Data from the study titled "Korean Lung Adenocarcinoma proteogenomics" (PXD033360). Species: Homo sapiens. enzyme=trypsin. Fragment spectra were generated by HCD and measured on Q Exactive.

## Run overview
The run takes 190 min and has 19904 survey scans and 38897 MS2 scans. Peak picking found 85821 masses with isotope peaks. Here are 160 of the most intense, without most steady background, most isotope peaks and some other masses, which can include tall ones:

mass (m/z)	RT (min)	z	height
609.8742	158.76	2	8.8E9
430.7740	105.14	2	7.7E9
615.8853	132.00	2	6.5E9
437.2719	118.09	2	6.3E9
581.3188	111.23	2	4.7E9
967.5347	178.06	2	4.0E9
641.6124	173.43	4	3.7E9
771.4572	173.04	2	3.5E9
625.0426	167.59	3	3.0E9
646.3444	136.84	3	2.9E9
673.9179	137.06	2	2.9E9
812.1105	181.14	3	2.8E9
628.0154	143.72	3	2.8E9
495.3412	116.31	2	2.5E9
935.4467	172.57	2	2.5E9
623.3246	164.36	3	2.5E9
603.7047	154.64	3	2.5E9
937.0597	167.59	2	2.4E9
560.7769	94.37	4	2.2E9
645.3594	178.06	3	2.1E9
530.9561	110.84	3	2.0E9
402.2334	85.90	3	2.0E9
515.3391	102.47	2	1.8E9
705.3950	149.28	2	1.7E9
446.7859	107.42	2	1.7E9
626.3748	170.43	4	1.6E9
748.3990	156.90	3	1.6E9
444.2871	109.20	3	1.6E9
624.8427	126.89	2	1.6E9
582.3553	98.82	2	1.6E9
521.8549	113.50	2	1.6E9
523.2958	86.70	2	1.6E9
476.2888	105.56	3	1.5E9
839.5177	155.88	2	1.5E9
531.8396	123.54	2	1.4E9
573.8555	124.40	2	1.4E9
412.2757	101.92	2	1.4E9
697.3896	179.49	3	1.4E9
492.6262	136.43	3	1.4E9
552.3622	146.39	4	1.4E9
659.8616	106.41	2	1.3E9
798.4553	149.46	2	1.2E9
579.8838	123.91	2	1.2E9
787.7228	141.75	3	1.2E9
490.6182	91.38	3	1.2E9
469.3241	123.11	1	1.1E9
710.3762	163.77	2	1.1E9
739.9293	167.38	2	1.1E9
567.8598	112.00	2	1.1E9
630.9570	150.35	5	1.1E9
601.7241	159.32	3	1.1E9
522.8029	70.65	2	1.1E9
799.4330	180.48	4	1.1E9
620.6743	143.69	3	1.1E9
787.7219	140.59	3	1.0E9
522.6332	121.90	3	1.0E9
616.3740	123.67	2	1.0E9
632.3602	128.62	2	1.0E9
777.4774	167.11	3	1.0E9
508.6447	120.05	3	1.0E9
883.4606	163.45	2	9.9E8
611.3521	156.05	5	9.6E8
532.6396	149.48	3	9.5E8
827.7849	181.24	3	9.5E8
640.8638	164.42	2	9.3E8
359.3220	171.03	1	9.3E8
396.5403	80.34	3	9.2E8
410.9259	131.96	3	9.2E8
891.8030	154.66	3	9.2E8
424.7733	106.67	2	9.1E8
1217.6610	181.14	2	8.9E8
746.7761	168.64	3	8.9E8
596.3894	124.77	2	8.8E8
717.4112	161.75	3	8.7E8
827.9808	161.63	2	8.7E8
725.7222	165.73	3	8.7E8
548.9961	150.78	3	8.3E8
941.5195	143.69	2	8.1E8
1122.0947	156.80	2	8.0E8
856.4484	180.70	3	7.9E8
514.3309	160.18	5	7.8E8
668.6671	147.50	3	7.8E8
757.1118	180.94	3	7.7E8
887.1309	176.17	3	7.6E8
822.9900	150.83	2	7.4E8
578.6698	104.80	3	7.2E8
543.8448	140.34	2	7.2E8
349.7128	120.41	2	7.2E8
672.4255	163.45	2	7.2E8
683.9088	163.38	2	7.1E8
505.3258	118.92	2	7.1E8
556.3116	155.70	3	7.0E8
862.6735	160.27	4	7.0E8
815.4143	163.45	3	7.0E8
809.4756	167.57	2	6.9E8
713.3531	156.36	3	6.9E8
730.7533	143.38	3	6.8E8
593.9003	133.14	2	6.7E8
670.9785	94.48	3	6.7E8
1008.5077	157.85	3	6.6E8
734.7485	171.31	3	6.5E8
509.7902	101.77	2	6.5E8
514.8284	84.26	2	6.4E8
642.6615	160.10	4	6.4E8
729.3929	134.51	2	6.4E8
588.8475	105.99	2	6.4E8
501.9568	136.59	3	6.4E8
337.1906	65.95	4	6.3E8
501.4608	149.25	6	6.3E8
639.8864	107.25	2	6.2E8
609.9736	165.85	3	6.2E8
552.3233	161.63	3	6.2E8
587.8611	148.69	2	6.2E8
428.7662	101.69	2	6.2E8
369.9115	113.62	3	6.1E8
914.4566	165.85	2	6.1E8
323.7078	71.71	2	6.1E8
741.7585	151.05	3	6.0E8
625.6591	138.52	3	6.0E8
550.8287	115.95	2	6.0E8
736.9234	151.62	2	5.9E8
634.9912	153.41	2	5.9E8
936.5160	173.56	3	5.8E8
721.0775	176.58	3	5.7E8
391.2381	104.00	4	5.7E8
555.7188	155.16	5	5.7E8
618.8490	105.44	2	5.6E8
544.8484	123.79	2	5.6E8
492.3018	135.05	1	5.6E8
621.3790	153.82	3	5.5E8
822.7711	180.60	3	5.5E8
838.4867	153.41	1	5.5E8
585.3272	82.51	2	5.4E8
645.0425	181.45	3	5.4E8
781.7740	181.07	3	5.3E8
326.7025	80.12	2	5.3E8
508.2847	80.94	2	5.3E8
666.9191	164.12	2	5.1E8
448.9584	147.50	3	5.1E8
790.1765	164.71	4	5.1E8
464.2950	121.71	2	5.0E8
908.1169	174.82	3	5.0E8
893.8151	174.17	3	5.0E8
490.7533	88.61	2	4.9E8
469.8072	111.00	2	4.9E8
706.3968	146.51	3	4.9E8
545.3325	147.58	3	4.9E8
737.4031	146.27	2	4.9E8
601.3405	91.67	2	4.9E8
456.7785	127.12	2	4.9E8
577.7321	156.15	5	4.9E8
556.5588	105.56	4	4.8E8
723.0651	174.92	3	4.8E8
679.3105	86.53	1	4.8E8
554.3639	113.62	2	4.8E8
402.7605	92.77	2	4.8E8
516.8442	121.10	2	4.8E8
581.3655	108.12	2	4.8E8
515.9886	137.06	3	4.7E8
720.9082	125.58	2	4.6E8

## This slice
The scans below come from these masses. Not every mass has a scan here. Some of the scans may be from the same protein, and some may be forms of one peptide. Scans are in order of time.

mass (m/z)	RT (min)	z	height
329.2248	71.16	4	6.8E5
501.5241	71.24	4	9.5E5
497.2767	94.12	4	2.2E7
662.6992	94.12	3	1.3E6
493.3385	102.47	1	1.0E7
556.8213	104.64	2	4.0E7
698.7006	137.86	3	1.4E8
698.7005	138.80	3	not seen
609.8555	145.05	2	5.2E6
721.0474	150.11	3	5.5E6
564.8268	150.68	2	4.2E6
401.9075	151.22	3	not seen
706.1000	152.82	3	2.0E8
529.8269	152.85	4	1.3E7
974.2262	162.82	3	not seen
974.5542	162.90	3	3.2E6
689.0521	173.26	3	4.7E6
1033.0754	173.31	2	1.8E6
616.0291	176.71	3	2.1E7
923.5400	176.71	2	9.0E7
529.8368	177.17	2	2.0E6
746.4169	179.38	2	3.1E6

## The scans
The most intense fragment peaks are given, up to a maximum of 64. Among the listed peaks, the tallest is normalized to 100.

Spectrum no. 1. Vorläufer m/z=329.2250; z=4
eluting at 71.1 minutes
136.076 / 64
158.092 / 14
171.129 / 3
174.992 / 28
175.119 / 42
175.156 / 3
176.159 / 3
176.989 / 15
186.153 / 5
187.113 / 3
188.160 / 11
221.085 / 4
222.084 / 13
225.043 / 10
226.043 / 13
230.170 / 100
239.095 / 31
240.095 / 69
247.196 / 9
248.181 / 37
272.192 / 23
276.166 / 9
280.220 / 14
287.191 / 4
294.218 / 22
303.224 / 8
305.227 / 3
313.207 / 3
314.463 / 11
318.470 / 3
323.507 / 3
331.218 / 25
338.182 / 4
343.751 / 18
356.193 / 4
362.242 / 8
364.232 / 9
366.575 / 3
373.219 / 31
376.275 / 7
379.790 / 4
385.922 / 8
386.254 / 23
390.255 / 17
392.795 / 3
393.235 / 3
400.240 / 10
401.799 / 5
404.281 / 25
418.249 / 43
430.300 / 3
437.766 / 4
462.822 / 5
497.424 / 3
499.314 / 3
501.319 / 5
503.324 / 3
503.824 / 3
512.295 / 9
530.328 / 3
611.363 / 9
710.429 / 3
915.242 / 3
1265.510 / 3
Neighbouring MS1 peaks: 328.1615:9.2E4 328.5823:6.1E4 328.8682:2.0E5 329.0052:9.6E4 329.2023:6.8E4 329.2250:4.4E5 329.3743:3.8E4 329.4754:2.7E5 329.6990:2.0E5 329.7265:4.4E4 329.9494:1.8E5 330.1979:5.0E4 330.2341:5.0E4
Matched peaks: 158.092: y(1)-NH3; 175.119: y(1); 187.113: y(3)++; 230.170: intact tag; 276.166: y(2); 294.218: b(1)++; 343.751: b(2)++; 356.193: y(3)-NH3; 364.232: y(6)++; 373.219: y(3); 462.822: b(4)-NH3++; 512.295: y(4)-NH3; 611.363: y(5)-NH3; 710.429: y(6)-NH3
Proposed sequence: (+229.16)-K(+229.16)VVRPTR
Reliability: 0.90
From: Transmembrane protein 35B (TMEM35B, Q8NCS4)

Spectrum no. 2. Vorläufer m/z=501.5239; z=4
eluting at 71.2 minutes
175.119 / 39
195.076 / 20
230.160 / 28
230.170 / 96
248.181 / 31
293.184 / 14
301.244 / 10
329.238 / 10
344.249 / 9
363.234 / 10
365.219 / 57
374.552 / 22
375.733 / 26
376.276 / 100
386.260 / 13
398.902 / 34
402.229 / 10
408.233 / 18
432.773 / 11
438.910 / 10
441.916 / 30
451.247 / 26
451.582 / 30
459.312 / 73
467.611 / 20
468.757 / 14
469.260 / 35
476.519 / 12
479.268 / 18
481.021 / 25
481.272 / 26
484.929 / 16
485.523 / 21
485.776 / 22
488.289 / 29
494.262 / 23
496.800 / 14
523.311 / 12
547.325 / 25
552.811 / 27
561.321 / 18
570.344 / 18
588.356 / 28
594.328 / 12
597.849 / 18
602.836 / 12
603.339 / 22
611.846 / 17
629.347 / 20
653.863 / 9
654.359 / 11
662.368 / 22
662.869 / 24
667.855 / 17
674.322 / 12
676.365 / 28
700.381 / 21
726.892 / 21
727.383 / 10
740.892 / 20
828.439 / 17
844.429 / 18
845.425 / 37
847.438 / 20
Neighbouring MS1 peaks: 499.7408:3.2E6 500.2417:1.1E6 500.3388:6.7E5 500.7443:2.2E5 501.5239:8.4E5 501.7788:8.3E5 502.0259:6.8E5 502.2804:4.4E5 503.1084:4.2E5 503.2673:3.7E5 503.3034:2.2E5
Matched peaks: 230.170: intact tag; 374.552: b(7)+++; 375.733: b(4)-NH3++; 376.276: y(1); 408.233: b(8)+++; 432.773: b(5)++; 451.247: b(9)+++; 451.582: b(9)+++ M+1; 459.312: y(2)-CH4SO; 485.523: prec-CH4SO++++; 485.776: prec-CH4SO++++ M+1; 488.289: b(6)-NH3++; 494.262: b(10)+++; 496.800: b(6)++; 523.311: y(2); 552.811: b(7)-NH3++; 561.321: b(7)++; 588.356: y(3)-CH4SO; 602.836: b(8)-H2O++; 603.339: b(8)-NH3++; 611.846: b(8)++; 667.855: b(9)-NH3++; 676.365: b(9)++; 740.892: b(10)++
Proposed sequence: (+229.16)-RQPRPQETEEM(+15.99)K(+229.16)
Reliability: 0.99
From: Torsin-1A-interacting protein 1 (TOR1AIP1, Q5JTV8)

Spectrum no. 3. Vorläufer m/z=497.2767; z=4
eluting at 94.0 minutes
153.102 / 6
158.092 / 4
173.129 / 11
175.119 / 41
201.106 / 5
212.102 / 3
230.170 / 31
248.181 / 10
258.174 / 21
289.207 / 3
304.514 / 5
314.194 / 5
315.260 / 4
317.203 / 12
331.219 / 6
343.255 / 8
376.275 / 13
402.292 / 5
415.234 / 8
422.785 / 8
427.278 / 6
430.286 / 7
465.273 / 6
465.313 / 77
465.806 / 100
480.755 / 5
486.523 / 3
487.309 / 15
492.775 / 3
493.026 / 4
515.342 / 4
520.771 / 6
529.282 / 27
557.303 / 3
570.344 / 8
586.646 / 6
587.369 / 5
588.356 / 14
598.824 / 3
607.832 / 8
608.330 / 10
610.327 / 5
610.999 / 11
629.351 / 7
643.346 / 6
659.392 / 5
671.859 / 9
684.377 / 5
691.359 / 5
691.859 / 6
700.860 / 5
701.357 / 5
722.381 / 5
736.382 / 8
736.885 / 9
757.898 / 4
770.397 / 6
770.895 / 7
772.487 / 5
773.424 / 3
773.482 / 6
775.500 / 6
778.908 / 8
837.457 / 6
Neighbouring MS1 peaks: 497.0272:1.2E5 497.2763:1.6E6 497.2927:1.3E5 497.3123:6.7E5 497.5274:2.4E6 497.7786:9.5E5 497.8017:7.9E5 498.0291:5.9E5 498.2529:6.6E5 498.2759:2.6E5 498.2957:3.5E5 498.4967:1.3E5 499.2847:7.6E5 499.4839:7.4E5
Matched peaks: 158.092: y(1)-NH3; 175.119: y(1); 230.170: intact tag; 258.174: y(4)++; 289.207: a(1); 314.194: y(2)-NH3; 317.203: b(1); 331.219: y(2); 402.292: a(2); 415.234: y(8)++; 427.278: y(3)-NH3; 430.286: b(2); 465.273: b(7)++; 480.755: y(9)++; 487.309: b(3); 492.775: prec-H2O++++; 493.026: prec-NH3++++; 515.342: y(4); 520.771: y(10)-NH3++; 529.282: y(10)++; 557.303: y(16)+++; 570.344: b(4)-H2O; 588.356: b(4); 598.824: b(10)-H2O++; 607.832: b(10)++; 608.330: b(10)++ M+1; 643.346: b(11)++; 659.392: b(5); 671.859: b(12)++; 684.377: y(6)-NH3; 691.359: y(13)-NH3++; 691.859: y(13)-NH3++ M+1; 736.382: b(13)++; 736.885: b(13)++ M+1; 770.397: y(15)-NH3++; 770.895: y(15)-NH3++ M+1; 778.908: y(15)++
Proposed sequence: (+229.16)-SIGTANRPMGAGEALRR
Reliability: 0.99
From: Interleukin enhancer-binding factor 3 (ILF3, Q12906)

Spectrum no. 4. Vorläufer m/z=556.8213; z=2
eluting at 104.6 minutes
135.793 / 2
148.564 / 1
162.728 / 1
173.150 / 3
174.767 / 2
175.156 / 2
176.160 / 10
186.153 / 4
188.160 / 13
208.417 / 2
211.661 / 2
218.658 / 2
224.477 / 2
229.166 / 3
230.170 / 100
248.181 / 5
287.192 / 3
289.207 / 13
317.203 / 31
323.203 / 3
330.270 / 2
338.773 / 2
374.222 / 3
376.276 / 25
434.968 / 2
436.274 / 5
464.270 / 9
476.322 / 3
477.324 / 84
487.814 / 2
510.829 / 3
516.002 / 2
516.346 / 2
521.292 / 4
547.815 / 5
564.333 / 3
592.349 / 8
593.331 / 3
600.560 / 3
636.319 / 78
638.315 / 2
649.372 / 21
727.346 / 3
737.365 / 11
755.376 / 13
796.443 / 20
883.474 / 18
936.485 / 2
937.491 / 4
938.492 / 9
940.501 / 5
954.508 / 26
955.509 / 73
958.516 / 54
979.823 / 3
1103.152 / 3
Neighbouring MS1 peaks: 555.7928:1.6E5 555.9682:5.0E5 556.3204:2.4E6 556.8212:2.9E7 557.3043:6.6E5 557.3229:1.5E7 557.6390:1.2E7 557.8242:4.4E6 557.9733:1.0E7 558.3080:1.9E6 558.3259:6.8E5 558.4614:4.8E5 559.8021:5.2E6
Matched peaks: none made
Proposed sequence: no reliable match

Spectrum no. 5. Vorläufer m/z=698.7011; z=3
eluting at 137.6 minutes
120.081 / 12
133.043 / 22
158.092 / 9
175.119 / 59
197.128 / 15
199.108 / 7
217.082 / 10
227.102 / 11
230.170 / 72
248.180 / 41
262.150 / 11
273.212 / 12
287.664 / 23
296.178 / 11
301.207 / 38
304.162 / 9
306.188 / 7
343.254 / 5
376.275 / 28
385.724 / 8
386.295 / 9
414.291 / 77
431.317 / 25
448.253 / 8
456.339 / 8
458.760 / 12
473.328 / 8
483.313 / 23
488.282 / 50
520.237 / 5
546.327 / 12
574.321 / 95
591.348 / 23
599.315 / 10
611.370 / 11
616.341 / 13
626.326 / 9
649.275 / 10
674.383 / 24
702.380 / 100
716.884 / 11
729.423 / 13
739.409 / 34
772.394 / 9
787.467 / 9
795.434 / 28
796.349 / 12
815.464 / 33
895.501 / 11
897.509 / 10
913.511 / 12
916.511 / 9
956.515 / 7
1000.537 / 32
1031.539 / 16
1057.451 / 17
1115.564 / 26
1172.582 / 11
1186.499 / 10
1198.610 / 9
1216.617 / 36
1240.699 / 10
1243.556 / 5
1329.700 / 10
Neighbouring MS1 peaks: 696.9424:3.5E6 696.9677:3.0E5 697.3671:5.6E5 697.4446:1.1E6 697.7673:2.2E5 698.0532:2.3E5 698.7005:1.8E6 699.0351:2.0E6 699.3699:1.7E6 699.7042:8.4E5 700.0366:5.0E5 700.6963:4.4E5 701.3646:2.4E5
Matched peaks: 133.043: C(cam) immonium; 158.092: y(1)-NH3; 175.119: y(1); 230.170: intact tag; 273.212: a(1); 301.207: b(1); 304.162: y(2); 386.295: a(2); 414.291: b(2); 488.282: y(4); 546.327: a(3); 574.321: b(3); 599.315: y(5)-NH3; 616.341: y(5); 729.423: y(6); 913.511: y(8)-CH4SO
Proposed sequence: (+229.16)-ALC(+57.02)RITDGTM(+15.99)LQAIER picked at isotope +1
Reliability: 0.90
From: Coatomer subunit gamma-2 (COPG2, Q9UBF2)

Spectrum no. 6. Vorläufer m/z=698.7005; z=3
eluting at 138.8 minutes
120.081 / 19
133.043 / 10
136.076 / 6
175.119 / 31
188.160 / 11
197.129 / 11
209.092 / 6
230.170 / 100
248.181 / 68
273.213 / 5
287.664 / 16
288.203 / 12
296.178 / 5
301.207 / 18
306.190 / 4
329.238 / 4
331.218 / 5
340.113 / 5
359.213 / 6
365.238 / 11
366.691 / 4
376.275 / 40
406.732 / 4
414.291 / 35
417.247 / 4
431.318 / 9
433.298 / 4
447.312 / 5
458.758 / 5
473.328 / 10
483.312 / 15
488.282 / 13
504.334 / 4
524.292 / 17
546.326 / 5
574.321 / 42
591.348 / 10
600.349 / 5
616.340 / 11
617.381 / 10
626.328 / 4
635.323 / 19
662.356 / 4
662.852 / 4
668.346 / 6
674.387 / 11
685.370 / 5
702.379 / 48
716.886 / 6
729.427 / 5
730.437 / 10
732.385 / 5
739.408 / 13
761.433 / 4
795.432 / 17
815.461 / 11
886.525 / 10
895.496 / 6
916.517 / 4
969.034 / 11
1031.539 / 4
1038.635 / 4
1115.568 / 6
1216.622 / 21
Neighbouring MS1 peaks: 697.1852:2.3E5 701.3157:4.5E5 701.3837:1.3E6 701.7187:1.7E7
Matched peaks: 133.043: C(cam) immonium; 175.119: y(1); 230.170: intact tag; 273.213: a(1); 301.207: b(1); 414.291: b(2); 417.247: y(3); 488.282: y(4); 546.326: a(3); 574.321: b(3); 616.340: y(5); 729.427: y(6); 730.437: y(6) M+1
Proposed sequence: (+229.16)-ALC(+57.02)RITDGTM(+15.99)LQAIER picked at isotope +1
Reliability: 0.80
Other candidates: (+229.16)-ALC(+57.02)RITDGTM(+15.99)LQ(+0.98)AIER 0.05
A deamidated peptide is hard to tell from a heavier isotope of the unmodified one.
From: Coatomer subunit gamma-2 (COPG2, Q9UBF2)

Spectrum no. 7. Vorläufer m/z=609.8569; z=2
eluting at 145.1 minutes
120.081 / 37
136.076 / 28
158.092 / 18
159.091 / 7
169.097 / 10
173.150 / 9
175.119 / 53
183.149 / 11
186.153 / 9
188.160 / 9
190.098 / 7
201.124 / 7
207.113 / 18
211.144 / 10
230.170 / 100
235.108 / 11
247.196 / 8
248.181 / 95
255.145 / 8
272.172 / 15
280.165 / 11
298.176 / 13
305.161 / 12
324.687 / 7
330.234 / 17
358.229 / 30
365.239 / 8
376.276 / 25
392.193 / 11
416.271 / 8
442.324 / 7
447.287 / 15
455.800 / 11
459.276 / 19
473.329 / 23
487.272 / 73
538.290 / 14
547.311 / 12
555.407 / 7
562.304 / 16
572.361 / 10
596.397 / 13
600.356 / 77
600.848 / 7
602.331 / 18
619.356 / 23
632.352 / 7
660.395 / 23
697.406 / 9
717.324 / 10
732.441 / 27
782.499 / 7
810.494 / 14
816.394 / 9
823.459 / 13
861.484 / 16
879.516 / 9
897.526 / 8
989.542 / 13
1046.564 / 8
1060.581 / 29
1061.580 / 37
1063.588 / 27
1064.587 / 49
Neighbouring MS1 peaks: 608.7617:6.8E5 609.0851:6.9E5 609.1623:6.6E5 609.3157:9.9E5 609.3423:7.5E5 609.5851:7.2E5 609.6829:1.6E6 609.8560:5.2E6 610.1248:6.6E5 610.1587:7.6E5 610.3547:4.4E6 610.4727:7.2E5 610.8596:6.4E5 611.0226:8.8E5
Matched peaks: 120.081: F immonium; 158.092: y(1)-NH3; 175.119: y(1); 230.170: intact tag; 280.165: int. PLS-H2O; 298.176: int. PLS; 305.161: y(2)-NH3; 330.234: a(1); 358.229: b(1); 392.193: y(3)-NH3; 459.276: a(2); 487.272: b(2); 572.361: a(3); 600.356: b(3); 600.848: prec-H2O++; 602.331: y(5)-NH3; 619.356: y(5); 697.406: b(4); 732.441: y(6); 782.499: a(5); 810.494: b(5); 861.484: y(7); 879.516: b(6)-H2O; 897.526: b(6)
Proposed sequence: (+229.16)-QELPLSFR
Reliability: 0.99
From: UPF0462 protein C4orf33 (C4orf33, Q8N1A6)

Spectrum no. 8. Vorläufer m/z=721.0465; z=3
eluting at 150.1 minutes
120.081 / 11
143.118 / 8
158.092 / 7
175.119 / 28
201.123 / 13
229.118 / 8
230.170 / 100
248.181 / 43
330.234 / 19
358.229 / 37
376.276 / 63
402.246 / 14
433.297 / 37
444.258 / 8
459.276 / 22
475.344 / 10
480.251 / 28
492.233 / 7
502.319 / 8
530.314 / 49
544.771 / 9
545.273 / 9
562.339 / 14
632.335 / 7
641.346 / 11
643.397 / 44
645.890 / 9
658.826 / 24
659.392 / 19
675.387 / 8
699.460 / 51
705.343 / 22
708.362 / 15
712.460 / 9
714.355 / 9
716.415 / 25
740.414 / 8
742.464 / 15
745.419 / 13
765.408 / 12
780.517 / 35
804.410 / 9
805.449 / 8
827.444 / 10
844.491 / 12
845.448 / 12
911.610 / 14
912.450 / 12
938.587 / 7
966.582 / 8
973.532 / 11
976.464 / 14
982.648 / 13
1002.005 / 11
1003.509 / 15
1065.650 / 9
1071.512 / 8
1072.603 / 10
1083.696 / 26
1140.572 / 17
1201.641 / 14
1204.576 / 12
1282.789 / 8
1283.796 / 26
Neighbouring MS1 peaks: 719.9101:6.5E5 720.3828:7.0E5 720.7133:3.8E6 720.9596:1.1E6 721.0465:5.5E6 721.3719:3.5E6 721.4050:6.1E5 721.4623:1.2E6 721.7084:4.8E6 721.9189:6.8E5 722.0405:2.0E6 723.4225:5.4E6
Matched peaks: 158.092: y(1)-NH3; 175.119: y(1); 230.170: intact tag; 330.234: a(1); 358.229: b(1); 402.246: y(3); 480.251: b(6)++; 544.771: b(7)++; 545.273: b(7)++ M+1; 632.335: y(5); 658.826: b(9)++; 708.362: b(10)++; 714.355: b(4)-NH3; 745.419: y(6); 827.444: b(5)-NH3; 844.491: y(7); 973.532: y(8); 1071.512: b(7)-NH3; 1072.603: y(9); 1201.641: y(10)
Proposed sequence: (+229.16)-QC(+57.02)GRLDEVEVLTENLR picked at isotope +1
Reliability: 0.99
From: Rabenosyn-5 (RBSN, Q9H1K0)

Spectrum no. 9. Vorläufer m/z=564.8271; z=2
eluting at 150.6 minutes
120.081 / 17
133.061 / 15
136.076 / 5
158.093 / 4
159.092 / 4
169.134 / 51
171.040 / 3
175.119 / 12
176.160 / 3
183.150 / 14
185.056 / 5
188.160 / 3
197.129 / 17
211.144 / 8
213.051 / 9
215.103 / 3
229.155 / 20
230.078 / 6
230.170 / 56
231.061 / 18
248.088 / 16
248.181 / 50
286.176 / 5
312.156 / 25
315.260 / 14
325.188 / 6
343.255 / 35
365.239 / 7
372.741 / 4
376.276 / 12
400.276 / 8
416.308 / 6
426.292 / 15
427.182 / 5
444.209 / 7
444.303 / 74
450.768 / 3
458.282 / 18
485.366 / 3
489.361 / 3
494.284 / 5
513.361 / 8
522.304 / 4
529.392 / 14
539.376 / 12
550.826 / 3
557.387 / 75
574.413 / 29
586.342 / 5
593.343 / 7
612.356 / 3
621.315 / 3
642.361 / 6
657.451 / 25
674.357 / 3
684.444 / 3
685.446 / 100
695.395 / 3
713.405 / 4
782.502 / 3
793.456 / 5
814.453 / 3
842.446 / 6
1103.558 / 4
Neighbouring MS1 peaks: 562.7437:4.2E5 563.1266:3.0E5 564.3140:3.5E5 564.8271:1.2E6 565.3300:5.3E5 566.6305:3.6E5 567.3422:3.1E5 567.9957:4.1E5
Matched peaks: 133.061: y(1); 169.134: int. PV-CO; 197.129: int. PV; 215.103: int. VD; 230.078: y(2)-H2O; 230.170: intact tag; 231.061: y(2)-NH3; 248.088: y(2); 312.156: int. PVD; 315.260: a(1); 325.188: int. QPV; 343.255: b(1); 416.308: a(2); 426.292: b(2)-H2O; 427.182: y(4)-NH3; 444.209: y(4); 444.303: b(2); 529.392: a(3); 539.376: b(3)-H2O; 557.387: b(3); 657.451: a(4); 685.446: b(4); 782.502: b(5)
Proposed sequence: (+229.16)-LTLQPVDN
Reliability: 0.99
From: Calponin-3 (CNN3, Q15417)

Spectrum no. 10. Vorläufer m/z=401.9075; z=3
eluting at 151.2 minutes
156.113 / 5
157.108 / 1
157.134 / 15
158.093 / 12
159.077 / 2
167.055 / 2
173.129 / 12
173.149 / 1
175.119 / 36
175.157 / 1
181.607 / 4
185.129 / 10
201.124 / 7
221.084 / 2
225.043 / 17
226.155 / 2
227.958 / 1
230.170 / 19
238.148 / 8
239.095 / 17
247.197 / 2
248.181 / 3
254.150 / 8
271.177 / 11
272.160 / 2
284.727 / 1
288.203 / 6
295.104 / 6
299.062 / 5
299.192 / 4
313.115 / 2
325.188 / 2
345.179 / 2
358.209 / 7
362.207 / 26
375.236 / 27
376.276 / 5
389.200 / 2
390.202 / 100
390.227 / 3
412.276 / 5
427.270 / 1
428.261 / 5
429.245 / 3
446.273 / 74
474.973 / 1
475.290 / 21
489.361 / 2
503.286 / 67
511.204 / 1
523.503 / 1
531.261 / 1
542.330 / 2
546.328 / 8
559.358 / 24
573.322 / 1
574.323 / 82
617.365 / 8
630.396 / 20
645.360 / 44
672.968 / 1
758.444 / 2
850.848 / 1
Matched peaks: 157.108: y(1)-H2O; 157.134: int. LA-CO; 158.093: y(1)-NH3; 159.077: int. AS; 173.129: int. SL-CO; 175.119: y(1); 185.129: int. LA; 201.124: int. SL; 230.170: intact tag; 254.150: int. LAS-H2O; 271.177: y(2)-NH3; 272.160: int. LAS; 288.203: y(2); 358.209: y(3)-NH3; 362.207: a(1); 375.236: y(3); 390.202: b(1); 428.261: y(4)-H2O; 429.245: y(4)-NH3; 446.273: y(4); 475.290: a(2); 503.286: b(2); 542.330: y(5)-NH3; 546.328: a(3); 559.358: y(5); 574.323: b(3); 617.365: a(4); 630.396: y(6); 645.360: b(4); 758.444: b(5)
Proposed sequence: (+229.16)-C(+57.02)LAALASLR
Reliability: 0.99
From: Interleukin enhancer-binding factor 3 (ILF3, Q12906)

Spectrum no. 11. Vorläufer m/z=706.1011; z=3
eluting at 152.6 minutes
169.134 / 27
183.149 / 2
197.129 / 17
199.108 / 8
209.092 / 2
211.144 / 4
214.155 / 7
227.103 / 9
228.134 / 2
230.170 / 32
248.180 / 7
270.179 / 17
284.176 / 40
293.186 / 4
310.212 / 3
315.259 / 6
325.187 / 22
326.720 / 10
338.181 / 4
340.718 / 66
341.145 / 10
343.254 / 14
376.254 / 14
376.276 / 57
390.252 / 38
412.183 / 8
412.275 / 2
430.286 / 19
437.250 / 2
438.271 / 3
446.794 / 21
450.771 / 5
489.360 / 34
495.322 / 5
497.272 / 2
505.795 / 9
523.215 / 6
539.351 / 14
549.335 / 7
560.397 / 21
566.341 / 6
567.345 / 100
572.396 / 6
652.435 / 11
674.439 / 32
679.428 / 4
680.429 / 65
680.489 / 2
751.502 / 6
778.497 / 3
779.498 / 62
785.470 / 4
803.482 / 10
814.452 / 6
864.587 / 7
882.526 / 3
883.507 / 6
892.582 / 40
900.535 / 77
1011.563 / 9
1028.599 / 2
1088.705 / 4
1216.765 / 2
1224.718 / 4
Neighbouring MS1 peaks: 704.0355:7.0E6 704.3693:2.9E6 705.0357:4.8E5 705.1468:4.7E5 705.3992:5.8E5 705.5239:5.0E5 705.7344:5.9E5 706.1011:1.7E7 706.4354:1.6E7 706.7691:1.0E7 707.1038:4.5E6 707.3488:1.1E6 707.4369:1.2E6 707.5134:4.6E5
Matched peaks: 169.134: int. PV-CO; 183.149: int. LP-CO; 197.129: int. PV; 199.108: int. PE-CO; 209.092: int. PE-H2O; 211.144: int. LP; 227.103: int. PE; 228.134: int. VQ; 230.170: intact tag; 284.176: b(3)++; 310.212: int. VLP; 315.259: a(1); 325.187: int. PVQ; 338.181: int. SHL; 340.718: b(4)++; 341.145: int. PEN; 343.254: b(1); 376.276: y(1); 390.252: b(5)++; 412.183: int. PENA; 412.275: b(2)-H2O; 430.286: b(2); 437.250: int. SHLV; 438.271: int. LPVQ; 446.794: b(6)++; 450.771: y(6)++; 489.360: y(2); 495.322: b(7)++; 505.795: y(7)-H2O++; 539.351: a(3); 549.335: b(3)-H2O; 560.397: y(3); 567.345: b(3); 652.435: a(4); 674.439: y(4); 680.429: b(4); 751.502: a(5); 779.498: b(5); 785.470: y(5)-H2O; 803.482: y(5); 864.587: a(6); 882.526: y(6)-H2O; 883.507: y(6)-NH3; 892.582: b(6); 900.535: y(6); 1011.563: y(7)-NH3; 1028.599: y(7); 1088.705: b(8); 1216.765: b(9); 1224.718: y(9)
Proposed sequence: (+229.16)-ISHLVLPVQPENALK(+229.16)
Reliability: 0.99
From: Torsin-1A-interacting protein 1 (TOR1AIP1, Q5JTV8)

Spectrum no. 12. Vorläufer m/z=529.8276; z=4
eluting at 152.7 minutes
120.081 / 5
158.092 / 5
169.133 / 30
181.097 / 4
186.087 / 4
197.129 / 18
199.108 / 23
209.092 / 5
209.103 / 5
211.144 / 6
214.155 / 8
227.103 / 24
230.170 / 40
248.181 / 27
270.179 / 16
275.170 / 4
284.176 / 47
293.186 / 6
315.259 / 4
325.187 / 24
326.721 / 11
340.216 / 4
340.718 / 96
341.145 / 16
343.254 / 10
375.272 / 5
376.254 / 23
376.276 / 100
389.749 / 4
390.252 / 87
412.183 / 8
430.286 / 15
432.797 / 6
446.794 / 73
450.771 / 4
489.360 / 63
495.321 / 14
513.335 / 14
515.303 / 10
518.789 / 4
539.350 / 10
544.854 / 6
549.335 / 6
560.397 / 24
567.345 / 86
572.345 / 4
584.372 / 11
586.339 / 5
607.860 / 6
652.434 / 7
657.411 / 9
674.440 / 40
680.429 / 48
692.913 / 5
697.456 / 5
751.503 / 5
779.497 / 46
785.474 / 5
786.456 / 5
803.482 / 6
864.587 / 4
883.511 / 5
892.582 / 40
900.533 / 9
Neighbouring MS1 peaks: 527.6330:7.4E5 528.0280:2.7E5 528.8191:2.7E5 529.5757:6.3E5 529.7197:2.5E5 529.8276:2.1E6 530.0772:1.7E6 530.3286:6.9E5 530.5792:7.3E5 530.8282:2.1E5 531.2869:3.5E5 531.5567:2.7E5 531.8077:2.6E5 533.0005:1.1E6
Same neutral mass as scan 11, at another charge and at about the same time. Recurring here: scan 11's b(7)++, y(1), y(2), y(3), y(4), y(5), y(6) and y(6)++.
Matched peaks: 158.092: int. NA-CO; 169.133: int. PV-CO; 186.087: int. NA; 197.129: int. PV; 199.108: int. PE-CO; 209.092: int. PE-H2O; 211.144: int. LP; 227.103: int. PE; 230.170: intact tag; 275.170: b(3)-H2O++; 284.176: b(3)++; 315.259: a(1); 325.187: int. PVQ; 340.718: b(4)++; 341.145: int. PEN; 343.254: b(1); 376.276: y(1); 390.252: b(5)++; 412.183: int. PENA; 430.286: b(2); 446.794: b(6)++; 450.771: y(6)++; 489.360: y(2); 495.321: b(7)++; 539.350: a(3); 544.854: b(8)++; 549.335: b(3)-H2O; 560.397: y(3); 567.345: b(3); 652.434: a(4); 657.411: b(10)++; 674.440: y(4); 680.429: b(4); 751.503: a(5); 779.497: b(5); 785.474: y(5)-H2O; 786.456: y(5)-NH3; 803.482: y(5); 864.587: a(6); 883.511: y(6)-NH3; 892.582: b(6); 900.533: y(6)
Proposed sequence: (+229.16)-ISHLVLPVQPENALK(+229.16)
Reliability: 0.99
From: Torsin-1A-interacting protein 1 (TOR1AIP1, Q5JTV8)

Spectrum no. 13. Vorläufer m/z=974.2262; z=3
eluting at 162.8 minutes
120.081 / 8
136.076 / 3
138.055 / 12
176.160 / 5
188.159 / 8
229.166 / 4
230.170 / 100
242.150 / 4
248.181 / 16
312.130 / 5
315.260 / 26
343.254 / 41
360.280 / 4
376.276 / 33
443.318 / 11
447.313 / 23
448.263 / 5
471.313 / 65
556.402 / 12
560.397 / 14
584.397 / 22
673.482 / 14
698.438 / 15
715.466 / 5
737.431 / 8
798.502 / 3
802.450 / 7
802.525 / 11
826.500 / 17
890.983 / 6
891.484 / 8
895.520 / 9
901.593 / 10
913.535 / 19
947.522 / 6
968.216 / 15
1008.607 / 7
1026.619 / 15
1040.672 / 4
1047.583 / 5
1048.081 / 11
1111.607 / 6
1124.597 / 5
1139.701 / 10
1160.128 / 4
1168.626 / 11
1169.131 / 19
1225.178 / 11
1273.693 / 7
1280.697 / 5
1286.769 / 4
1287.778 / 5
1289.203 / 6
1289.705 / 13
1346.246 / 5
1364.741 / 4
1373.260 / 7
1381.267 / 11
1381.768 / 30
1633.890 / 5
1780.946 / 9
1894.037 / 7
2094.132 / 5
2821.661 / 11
Matched peaks: 120.081: F immonium; 230.170: intact tag; 242.150: int. QI; 315.260: a(1); 343.254: b(1); 376.276: y(1); 443.318: a(2); 447.313: y(2); 471.313: b(2); 556.402: a(3); 560.397: y(3); 584.397: b(3); 673.482: y(4); 698.438: b(4); 737.431: y(11)++; 798.502: a(5); 802.525: y(5); 826.500: b(5); 890.983: y(13)++; 891.484: y(13)++ M+1; 895.520: b(6)-H2O; 901.593: y(6); 913.535: b(6); 947.522: y(14)++; 968.216: prec-NH3+++; 1008.607: b(7)-H2O; 1026.619: b(7); 1040.672: y(7)-NH3; 1047.583: y(16)++; 1048.081: y(16)++ M+1; 1111.607: y(17)++; 1139.701: b(8); 1160.128: y(18)-NH3++; 1168.626: y(18)++; 1169.131: y(18)++ M+1; 1225.178: y(19)++; 1280.697: y(20)-NH3++; 1286.769: b(9); 1287.778: b(9) M+1; 1289.203: y(20)++; 1289.705: y(20)++ M+1; 1633.890: y(12); 1780.946: y(13); 1894.037: y(14); 2094.132: y(16)
Proposed sequence: (+229.16)-LQINQSIIFC(+57.02)NSSQRVELLAK(+229.16) picked at isotope +1
Reliability: 0.99
From: Probable ATP-dependent RNA helicase DDX6 (DDX6, P26196)

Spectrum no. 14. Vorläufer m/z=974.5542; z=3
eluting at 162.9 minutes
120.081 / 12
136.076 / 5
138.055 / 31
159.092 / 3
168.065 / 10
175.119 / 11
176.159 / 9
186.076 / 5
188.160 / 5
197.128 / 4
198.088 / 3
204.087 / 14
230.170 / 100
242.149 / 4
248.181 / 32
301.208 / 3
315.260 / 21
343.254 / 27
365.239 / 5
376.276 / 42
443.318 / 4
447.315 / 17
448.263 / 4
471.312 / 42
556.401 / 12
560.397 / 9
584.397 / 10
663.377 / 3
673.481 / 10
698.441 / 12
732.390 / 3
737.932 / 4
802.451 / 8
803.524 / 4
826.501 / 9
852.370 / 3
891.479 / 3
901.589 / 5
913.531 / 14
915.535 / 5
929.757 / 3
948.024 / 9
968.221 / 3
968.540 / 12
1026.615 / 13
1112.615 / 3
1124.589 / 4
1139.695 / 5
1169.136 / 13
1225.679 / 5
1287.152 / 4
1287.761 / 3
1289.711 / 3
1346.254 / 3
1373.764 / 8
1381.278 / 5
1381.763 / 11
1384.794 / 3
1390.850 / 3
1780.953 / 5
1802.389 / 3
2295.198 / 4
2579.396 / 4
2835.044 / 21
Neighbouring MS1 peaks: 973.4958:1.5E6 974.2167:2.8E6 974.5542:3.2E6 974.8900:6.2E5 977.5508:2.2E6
Matched peaks: 120.081: F immonium; 230.170: intact tag; 242.149: int. QI; 315.260: a(1); 343.254: b(1); 376.276: y(1); 443.318: a(2); 447.315: y(2); 471.312: b(2); 556.401: a(3); 560.397: y(3); 584.397: b(3); 673.481: y(4); 698.441: b(4); 737.932: y(11)++; 826.501: b(5); 891.479: y(13)++; 901.589: y(6); 913.531: b(6); 948.024: y(14)++; 968.221: prec-H2O+++; 968.540: prec-NH3+++; 1026.615: b(7); 1124.589: b(17)++; 1139.695: b(8); 1169.136: y(18)++; 1225.679: y(19)++; 1289.711: y(20)++
Proposed sequence: (+229.16)-LQINQSIIFC(+57.02)N(+0.98)SSQRVELLAK(+229.16) picked at isotope +1
Reliability: 0.60
Other candidates: (+229.16)-LQINQSIIFC(+57.02)NSSQ(+0.98)RVELLAK(+229.16) picked at isotope +1 0.25
From: Probable ATP-dependent RNA helicase DDX6 (DDX6, P26196)

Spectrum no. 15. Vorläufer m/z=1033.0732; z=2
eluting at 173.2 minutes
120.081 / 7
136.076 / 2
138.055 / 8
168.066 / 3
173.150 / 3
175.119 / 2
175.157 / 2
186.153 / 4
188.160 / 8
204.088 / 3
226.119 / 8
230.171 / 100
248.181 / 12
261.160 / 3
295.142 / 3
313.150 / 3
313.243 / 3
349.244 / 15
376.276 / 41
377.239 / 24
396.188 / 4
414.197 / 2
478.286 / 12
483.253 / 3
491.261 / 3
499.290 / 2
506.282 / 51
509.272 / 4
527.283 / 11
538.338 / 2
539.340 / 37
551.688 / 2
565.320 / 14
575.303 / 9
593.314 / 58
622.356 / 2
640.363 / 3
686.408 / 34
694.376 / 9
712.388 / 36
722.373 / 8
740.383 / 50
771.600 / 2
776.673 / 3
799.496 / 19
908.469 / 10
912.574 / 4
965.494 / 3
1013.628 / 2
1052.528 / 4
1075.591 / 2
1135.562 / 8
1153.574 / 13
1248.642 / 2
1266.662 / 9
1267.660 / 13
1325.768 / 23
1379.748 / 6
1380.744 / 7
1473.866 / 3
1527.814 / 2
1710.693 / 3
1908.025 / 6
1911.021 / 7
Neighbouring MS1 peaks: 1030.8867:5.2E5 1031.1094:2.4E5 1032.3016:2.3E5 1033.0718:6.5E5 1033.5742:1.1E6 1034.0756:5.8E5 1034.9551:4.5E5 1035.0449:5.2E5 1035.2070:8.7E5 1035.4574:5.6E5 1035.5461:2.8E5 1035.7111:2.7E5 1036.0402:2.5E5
Matched peaks: 120.081: F immonium; 136.076: Y immonium; 226.119: int. PAG; 230.171: intact tag; 261.160: int. IF; 313.150: int. PAGS; 349.244: a(1); 376.276: y(1); 377.239: b(1); 414.197: int. PAGST; 478.286: a(2); 506.282: b(2); 527.283: int. PAGSTL; 539.340: y(2); 565.320: a(3); 575.303: b(3)-H2O; 593.314: b(3); 686.408: y(3); 712.388: a(4); 722.373: b(4)-H2O; 740.383: b(4); 799.496: y(4); 908.469: b(6); 912.574: y(5); 965.494: b(7); 1013.628: y(6); 1052.528: b(8); 1135.562: b(9)-H2O; 1153.574: b(9); 1248.642: b(10)-H2O; 1266.662: b(10); 1267.660: b(10) M+1; 1325.768: y(10); 1379.748: b(11); 1380.744: b(11) M+1
Proposed sequence: (+229.16)-FESFPAGSTLIFYK(+229.16)
Reliability: 0.99
From: Torsin-1A-interacting protein 1 (TOR1AIP1, Q5JTV8) (or a close relative)

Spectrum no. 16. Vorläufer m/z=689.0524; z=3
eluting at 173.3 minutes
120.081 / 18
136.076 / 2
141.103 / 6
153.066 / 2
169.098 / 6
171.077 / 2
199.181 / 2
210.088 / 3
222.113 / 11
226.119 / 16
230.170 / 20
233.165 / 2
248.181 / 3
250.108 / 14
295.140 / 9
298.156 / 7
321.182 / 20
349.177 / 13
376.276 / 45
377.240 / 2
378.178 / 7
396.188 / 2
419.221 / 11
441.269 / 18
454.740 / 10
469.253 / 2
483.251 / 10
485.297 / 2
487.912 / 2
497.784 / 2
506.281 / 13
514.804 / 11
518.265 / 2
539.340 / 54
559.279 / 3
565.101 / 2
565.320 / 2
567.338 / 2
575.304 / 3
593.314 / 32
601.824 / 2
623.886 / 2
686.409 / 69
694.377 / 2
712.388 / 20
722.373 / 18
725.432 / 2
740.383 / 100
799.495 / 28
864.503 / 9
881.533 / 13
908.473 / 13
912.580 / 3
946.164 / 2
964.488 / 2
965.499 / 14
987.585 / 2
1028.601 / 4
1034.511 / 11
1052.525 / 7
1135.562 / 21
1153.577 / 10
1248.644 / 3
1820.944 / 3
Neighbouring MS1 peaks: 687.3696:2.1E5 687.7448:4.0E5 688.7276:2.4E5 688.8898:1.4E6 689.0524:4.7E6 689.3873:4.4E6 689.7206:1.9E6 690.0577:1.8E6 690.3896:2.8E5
Same neutral mass as scan 15, in a different charge state and at about the same time. The peaks in common include that scan's b(7), b(8), b(9), y(1), y(2), y(3), y(4) and y(5).
Matched peaks: 120.081: F immonium; 136.076: Y immonium; 141.103: int. PA-CO; 169.098: int. PA; 226.119: int. PAG; 230.170: intact tag; 376.276: y(1); 377.240: b(1); 506.281: b(2); 539.340: y(2); 565.320: a(3); 575.304: b(3)-H2O; 593.314: b(3); 686.409: y(3); 712.388: a(4); 722.373: b(4)-H2O; 740.383: b(4); 799.495: y(4); 908.473: b(6); 912.580: y(5); 965.499: b(7); 1034.511: b(8)-H2O; 1052.525: b(8); 1135.562: b(9)-H2O; 1153.577: b(9); 1248.644: b(10)-H2O
Proposed sequence: (+229.16)-FESFPAGSTLIFYK(+229.16)
Reliability: 0.99
From: Torsin-1A-interacting protein 1 (TOR1AIP1, Q5JTV8) (or a close relative)

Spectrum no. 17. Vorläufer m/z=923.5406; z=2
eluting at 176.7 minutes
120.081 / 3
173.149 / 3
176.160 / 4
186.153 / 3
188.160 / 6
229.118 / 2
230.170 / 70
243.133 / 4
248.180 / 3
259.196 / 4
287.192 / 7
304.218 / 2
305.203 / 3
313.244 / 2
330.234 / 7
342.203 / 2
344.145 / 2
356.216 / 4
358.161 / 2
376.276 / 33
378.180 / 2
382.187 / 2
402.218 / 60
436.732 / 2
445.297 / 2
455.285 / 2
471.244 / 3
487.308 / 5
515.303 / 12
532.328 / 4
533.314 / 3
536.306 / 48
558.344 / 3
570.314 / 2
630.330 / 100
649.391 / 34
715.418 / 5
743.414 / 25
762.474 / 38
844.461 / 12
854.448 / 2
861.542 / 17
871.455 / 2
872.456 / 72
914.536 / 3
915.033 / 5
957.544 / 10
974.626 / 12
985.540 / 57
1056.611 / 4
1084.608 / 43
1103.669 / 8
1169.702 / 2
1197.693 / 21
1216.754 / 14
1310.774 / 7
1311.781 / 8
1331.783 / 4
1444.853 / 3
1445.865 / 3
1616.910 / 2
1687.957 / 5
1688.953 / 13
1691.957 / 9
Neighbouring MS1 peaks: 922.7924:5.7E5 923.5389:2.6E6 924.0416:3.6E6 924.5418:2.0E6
Matched peaks: 229.118: int. DL; 230.170: intact tag; 243.133: int. LE; 259.196: a(1); 287.192: b(1); 342.203: int. LDL; 344.145: int. DLD; 356.216: int. LEL; 358.161: int. DLE; 376.276: y(1); 402.218: b(2); 455.285: int. LELV; 471.244: int. LDLE; 487.308: a(3); 515.303: b(3); 536.306: y(2); 630.330: b(4); 649.391: y(3); 715.418: a(5); 743.414: b(5); 762.474: y(4); 844.461: a(6); 854.448: b(6)-H2O; 861.542: y(5); 872.456: b(6); 914.536: prec-H2O++; 915.033: prec-NH3++; 957.544: a(7); 974.626: y(6); 985.540: b(7); 1056.611: a(8); 1084.608: b(8); 1103.669: y(7); 1169.702: a(9); 1197.693: b(9); 1216.754: y(8); 1310.774: b(10); 1311.781: b(10) M+1; 1331.783: y(9); 1444.853: y(10); 1445.865: y(10) M+1
Proposed sequence: (+229.16)-GDLDLELVLLC(+57.02)K(+229.16)
Reliability: 0.99
From: Interleukin enhancer-binding factor 3 (ILF3, Q12906)

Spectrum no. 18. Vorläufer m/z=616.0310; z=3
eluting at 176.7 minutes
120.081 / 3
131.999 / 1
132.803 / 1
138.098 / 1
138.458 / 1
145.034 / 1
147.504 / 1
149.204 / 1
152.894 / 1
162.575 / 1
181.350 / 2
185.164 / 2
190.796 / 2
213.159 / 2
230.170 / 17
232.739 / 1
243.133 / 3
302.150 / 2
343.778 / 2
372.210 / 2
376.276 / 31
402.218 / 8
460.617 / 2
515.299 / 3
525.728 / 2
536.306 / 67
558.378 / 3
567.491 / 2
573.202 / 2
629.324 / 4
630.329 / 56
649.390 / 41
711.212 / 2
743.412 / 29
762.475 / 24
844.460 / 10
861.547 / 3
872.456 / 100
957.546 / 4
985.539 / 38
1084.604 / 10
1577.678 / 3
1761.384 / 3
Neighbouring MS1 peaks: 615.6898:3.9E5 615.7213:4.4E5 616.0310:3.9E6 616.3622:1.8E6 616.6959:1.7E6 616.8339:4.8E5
The same neutral mass as scan 17, in a different charge state and at about the same time. Recurring here: scan 17's b(6), b(7), b(8), y(1), y(2), y(3), y(4) and y(5).
Matched peaks: 185.164: int. LV-CO; 213.159: int. LV; 230.170: intact tag; 243.133: int. LE; 376.276: y(1); 402.218: b(2); 515.299: b(3); 536.306: y(2); 630.329: b(4); 649.390: y(3); 743.412: b(5); 762.475: y(4); 844.460: a(6); 861.547: y(5); 872.456: b(6); 957.546: a(7); 985.539: b(7); 1084.604: b(8)
Proposed sequence: (+229.16)-GDLDLELVLLC(+57.02)K(+229.16)
Reliability: 0.99
From: Interleukin enhancer-binding factor 3 (ILF3, Q12906)

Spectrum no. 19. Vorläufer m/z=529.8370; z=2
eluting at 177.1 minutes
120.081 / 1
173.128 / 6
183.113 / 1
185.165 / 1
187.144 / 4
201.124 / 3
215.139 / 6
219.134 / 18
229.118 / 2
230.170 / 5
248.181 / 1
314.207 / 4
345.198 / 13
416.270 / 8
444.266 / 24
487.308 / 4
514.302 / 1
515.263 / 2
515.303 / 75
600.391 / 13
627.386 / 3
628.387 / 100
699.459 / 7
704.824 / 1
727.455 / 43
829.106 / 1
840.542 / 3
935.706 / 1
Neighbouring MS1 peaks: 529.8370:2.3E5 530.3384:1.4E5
Matched peaks: 187.144: int. LT-CO; 201.124: y(2)-H2O; 215.139: int. LT; 219.134: y(2); 230.170: intact tag; 314.207: y(3)-H2O; 345.198: b(1); 416.270: a(2); 444.266: b(2); 487.308: a(3); 515.303: b(3); 600.391: a(4); 628.387: b(4); 699.459: a(5); 727.455: b(5); 840.542: b(6)
Proposed sequence: (+229.16)-DVALVLTV
Reliability: 0.99
From: Torsin-1A-interacting protein 1 (TOR1AIP1, Q5JTV8) (or a close relative)

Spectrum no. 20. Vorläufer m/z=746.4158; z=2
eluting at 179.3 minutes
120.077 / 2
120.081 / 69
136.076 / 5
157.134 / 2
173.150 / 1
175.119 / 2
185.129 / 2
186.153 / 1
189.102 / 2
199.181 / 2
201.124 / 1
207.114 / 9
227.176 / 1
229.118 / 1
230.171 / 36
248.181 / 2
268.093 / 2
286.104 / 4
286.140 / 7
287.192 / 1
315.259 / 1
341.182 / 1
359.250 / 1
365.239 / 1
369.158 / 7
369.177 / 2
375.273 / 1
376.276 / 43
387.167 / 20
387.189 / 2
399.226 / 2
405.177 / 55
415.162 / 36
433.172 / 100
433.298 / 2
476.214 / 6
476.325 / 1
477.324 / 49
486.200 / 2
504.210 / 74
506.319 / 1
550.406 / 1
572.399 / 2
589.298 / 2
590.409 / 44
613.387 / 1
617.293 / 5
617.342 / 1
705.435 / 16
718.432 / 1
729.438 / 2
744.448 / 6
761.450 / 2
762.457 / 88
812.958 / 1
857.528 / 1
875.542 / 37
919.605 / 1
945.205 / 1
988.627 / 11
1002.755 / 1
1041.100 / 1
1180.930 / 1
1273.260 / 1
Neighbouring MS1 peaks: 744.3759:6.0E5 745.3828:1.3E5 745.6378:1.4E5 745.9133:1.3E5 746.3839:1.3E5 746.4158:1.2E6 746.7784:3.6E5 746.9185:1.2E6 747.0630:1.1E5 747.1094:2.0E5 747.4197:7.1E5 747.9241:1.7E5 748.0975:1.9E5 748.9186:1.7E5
Matched peaks: none made
Proposed sequence: unknown

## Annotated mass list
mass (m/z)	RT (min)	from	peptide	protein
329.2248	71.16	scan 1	(+229.16)-K(+229.16)VVRPTR	TMEM35B
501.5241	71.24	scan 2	(+229.16)-RQPRPQETEEM(+15.99)K(+229.16)	TOR1AIP1
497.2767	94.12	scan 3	(+229.16)-SIGTANRPMGAGEALRR	ILF3
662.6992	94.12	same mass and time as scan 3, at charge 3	(+229.16)-SIGTANRPMGAGEALRR	ILF3
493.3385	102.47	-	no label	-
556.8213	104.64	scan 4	no label	-
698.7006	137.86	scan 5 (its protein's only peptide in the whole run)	(+229.16)-ALC(+57.02)RITDGTM(+15.99)LQAIER picked at isotope +1	COPG2 (rests on one peptide)
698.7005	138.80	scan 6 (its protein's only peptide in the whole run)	(+229.16)-ALC(+57.02)RITDGTM(+15.99)LQAIER picked at isotope +1 (uncertain)	COPG2 (rests on one peptide)
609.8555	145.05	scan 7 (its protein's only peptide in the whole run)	(+229.16)-QELPLSFR	C4orf33 (rests on one peptide)
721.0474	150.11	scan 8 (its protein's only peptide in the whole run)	(+229.16)-QC(+57.02)GRLDEVEVLTENLR picked at isotope +1	RBSN (rests on one peptide)
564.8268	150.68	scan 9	(+229.16)-LTLQPVDN	CNN3
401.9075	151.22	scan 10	(+229.16)-C(+57.02)LAALASLR	ILF3
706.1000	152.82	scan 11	(+229.16)-ISHLVLPVQPENALK(+229.16)	TOR1AIP1
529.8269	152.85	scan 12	(+229.16)-ISHLVLPVQPENALK(+229.16)	TOR1AIP1
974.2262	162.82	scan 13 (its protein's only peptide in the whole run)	(+229.16)-LQINQSIIFC(+57.02)NSSQRVELLAK(+229.16) picked at isotope +1	DDX6 (rests on one peptide)
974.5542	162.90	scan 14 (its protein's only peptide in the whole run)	(+229.16)-LQINQSIIFC(+57.02)N(+0.98)SSQRVELLAK(+229.16) picked at isotope +1 (uncertain)	DDX6 (rests on one peptide)
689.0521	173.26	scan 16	(+229.16)-FESFPAGSTLIFYK(+229.16)	TOR1AIP1 (or a close relative)
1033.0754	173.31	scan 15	(+229.16)-FESFPAGSTLIFYK(+229.16)	TOR1AIP1 (or a close relative)
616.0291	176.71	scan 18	(+229.16)-GDLDLELVLLC(+57.02)K(+229.16)	ILF3
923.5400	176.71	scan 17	(+229.16)-GDLDLELVLLC(+57.02)K(+229.16)	ILF3
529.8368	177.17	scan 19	(+229.16)-DVALVLTV	TOR1AIP1 (or a close relative)
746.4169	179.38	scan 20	no label	-

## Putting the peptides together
- Scans 2, 11, 12, 15, 16 and 19: 4 peptides of Torsin-1A-interacting protein 1 (TOR1AIP1, Q5JTV8). These scans cover residues 112-123, 481-494, 505-512 and 564-578 of its 583 residues. 2 of the peptides could also come from a close relative.
- Scans 3, 10, 17 and 18: 3 peptides of Interleukin enhancer-binding factor 3 (ILF3, Q12906). These scans cover residues 106-117, 203-211 and 258-274 of its 894 residues.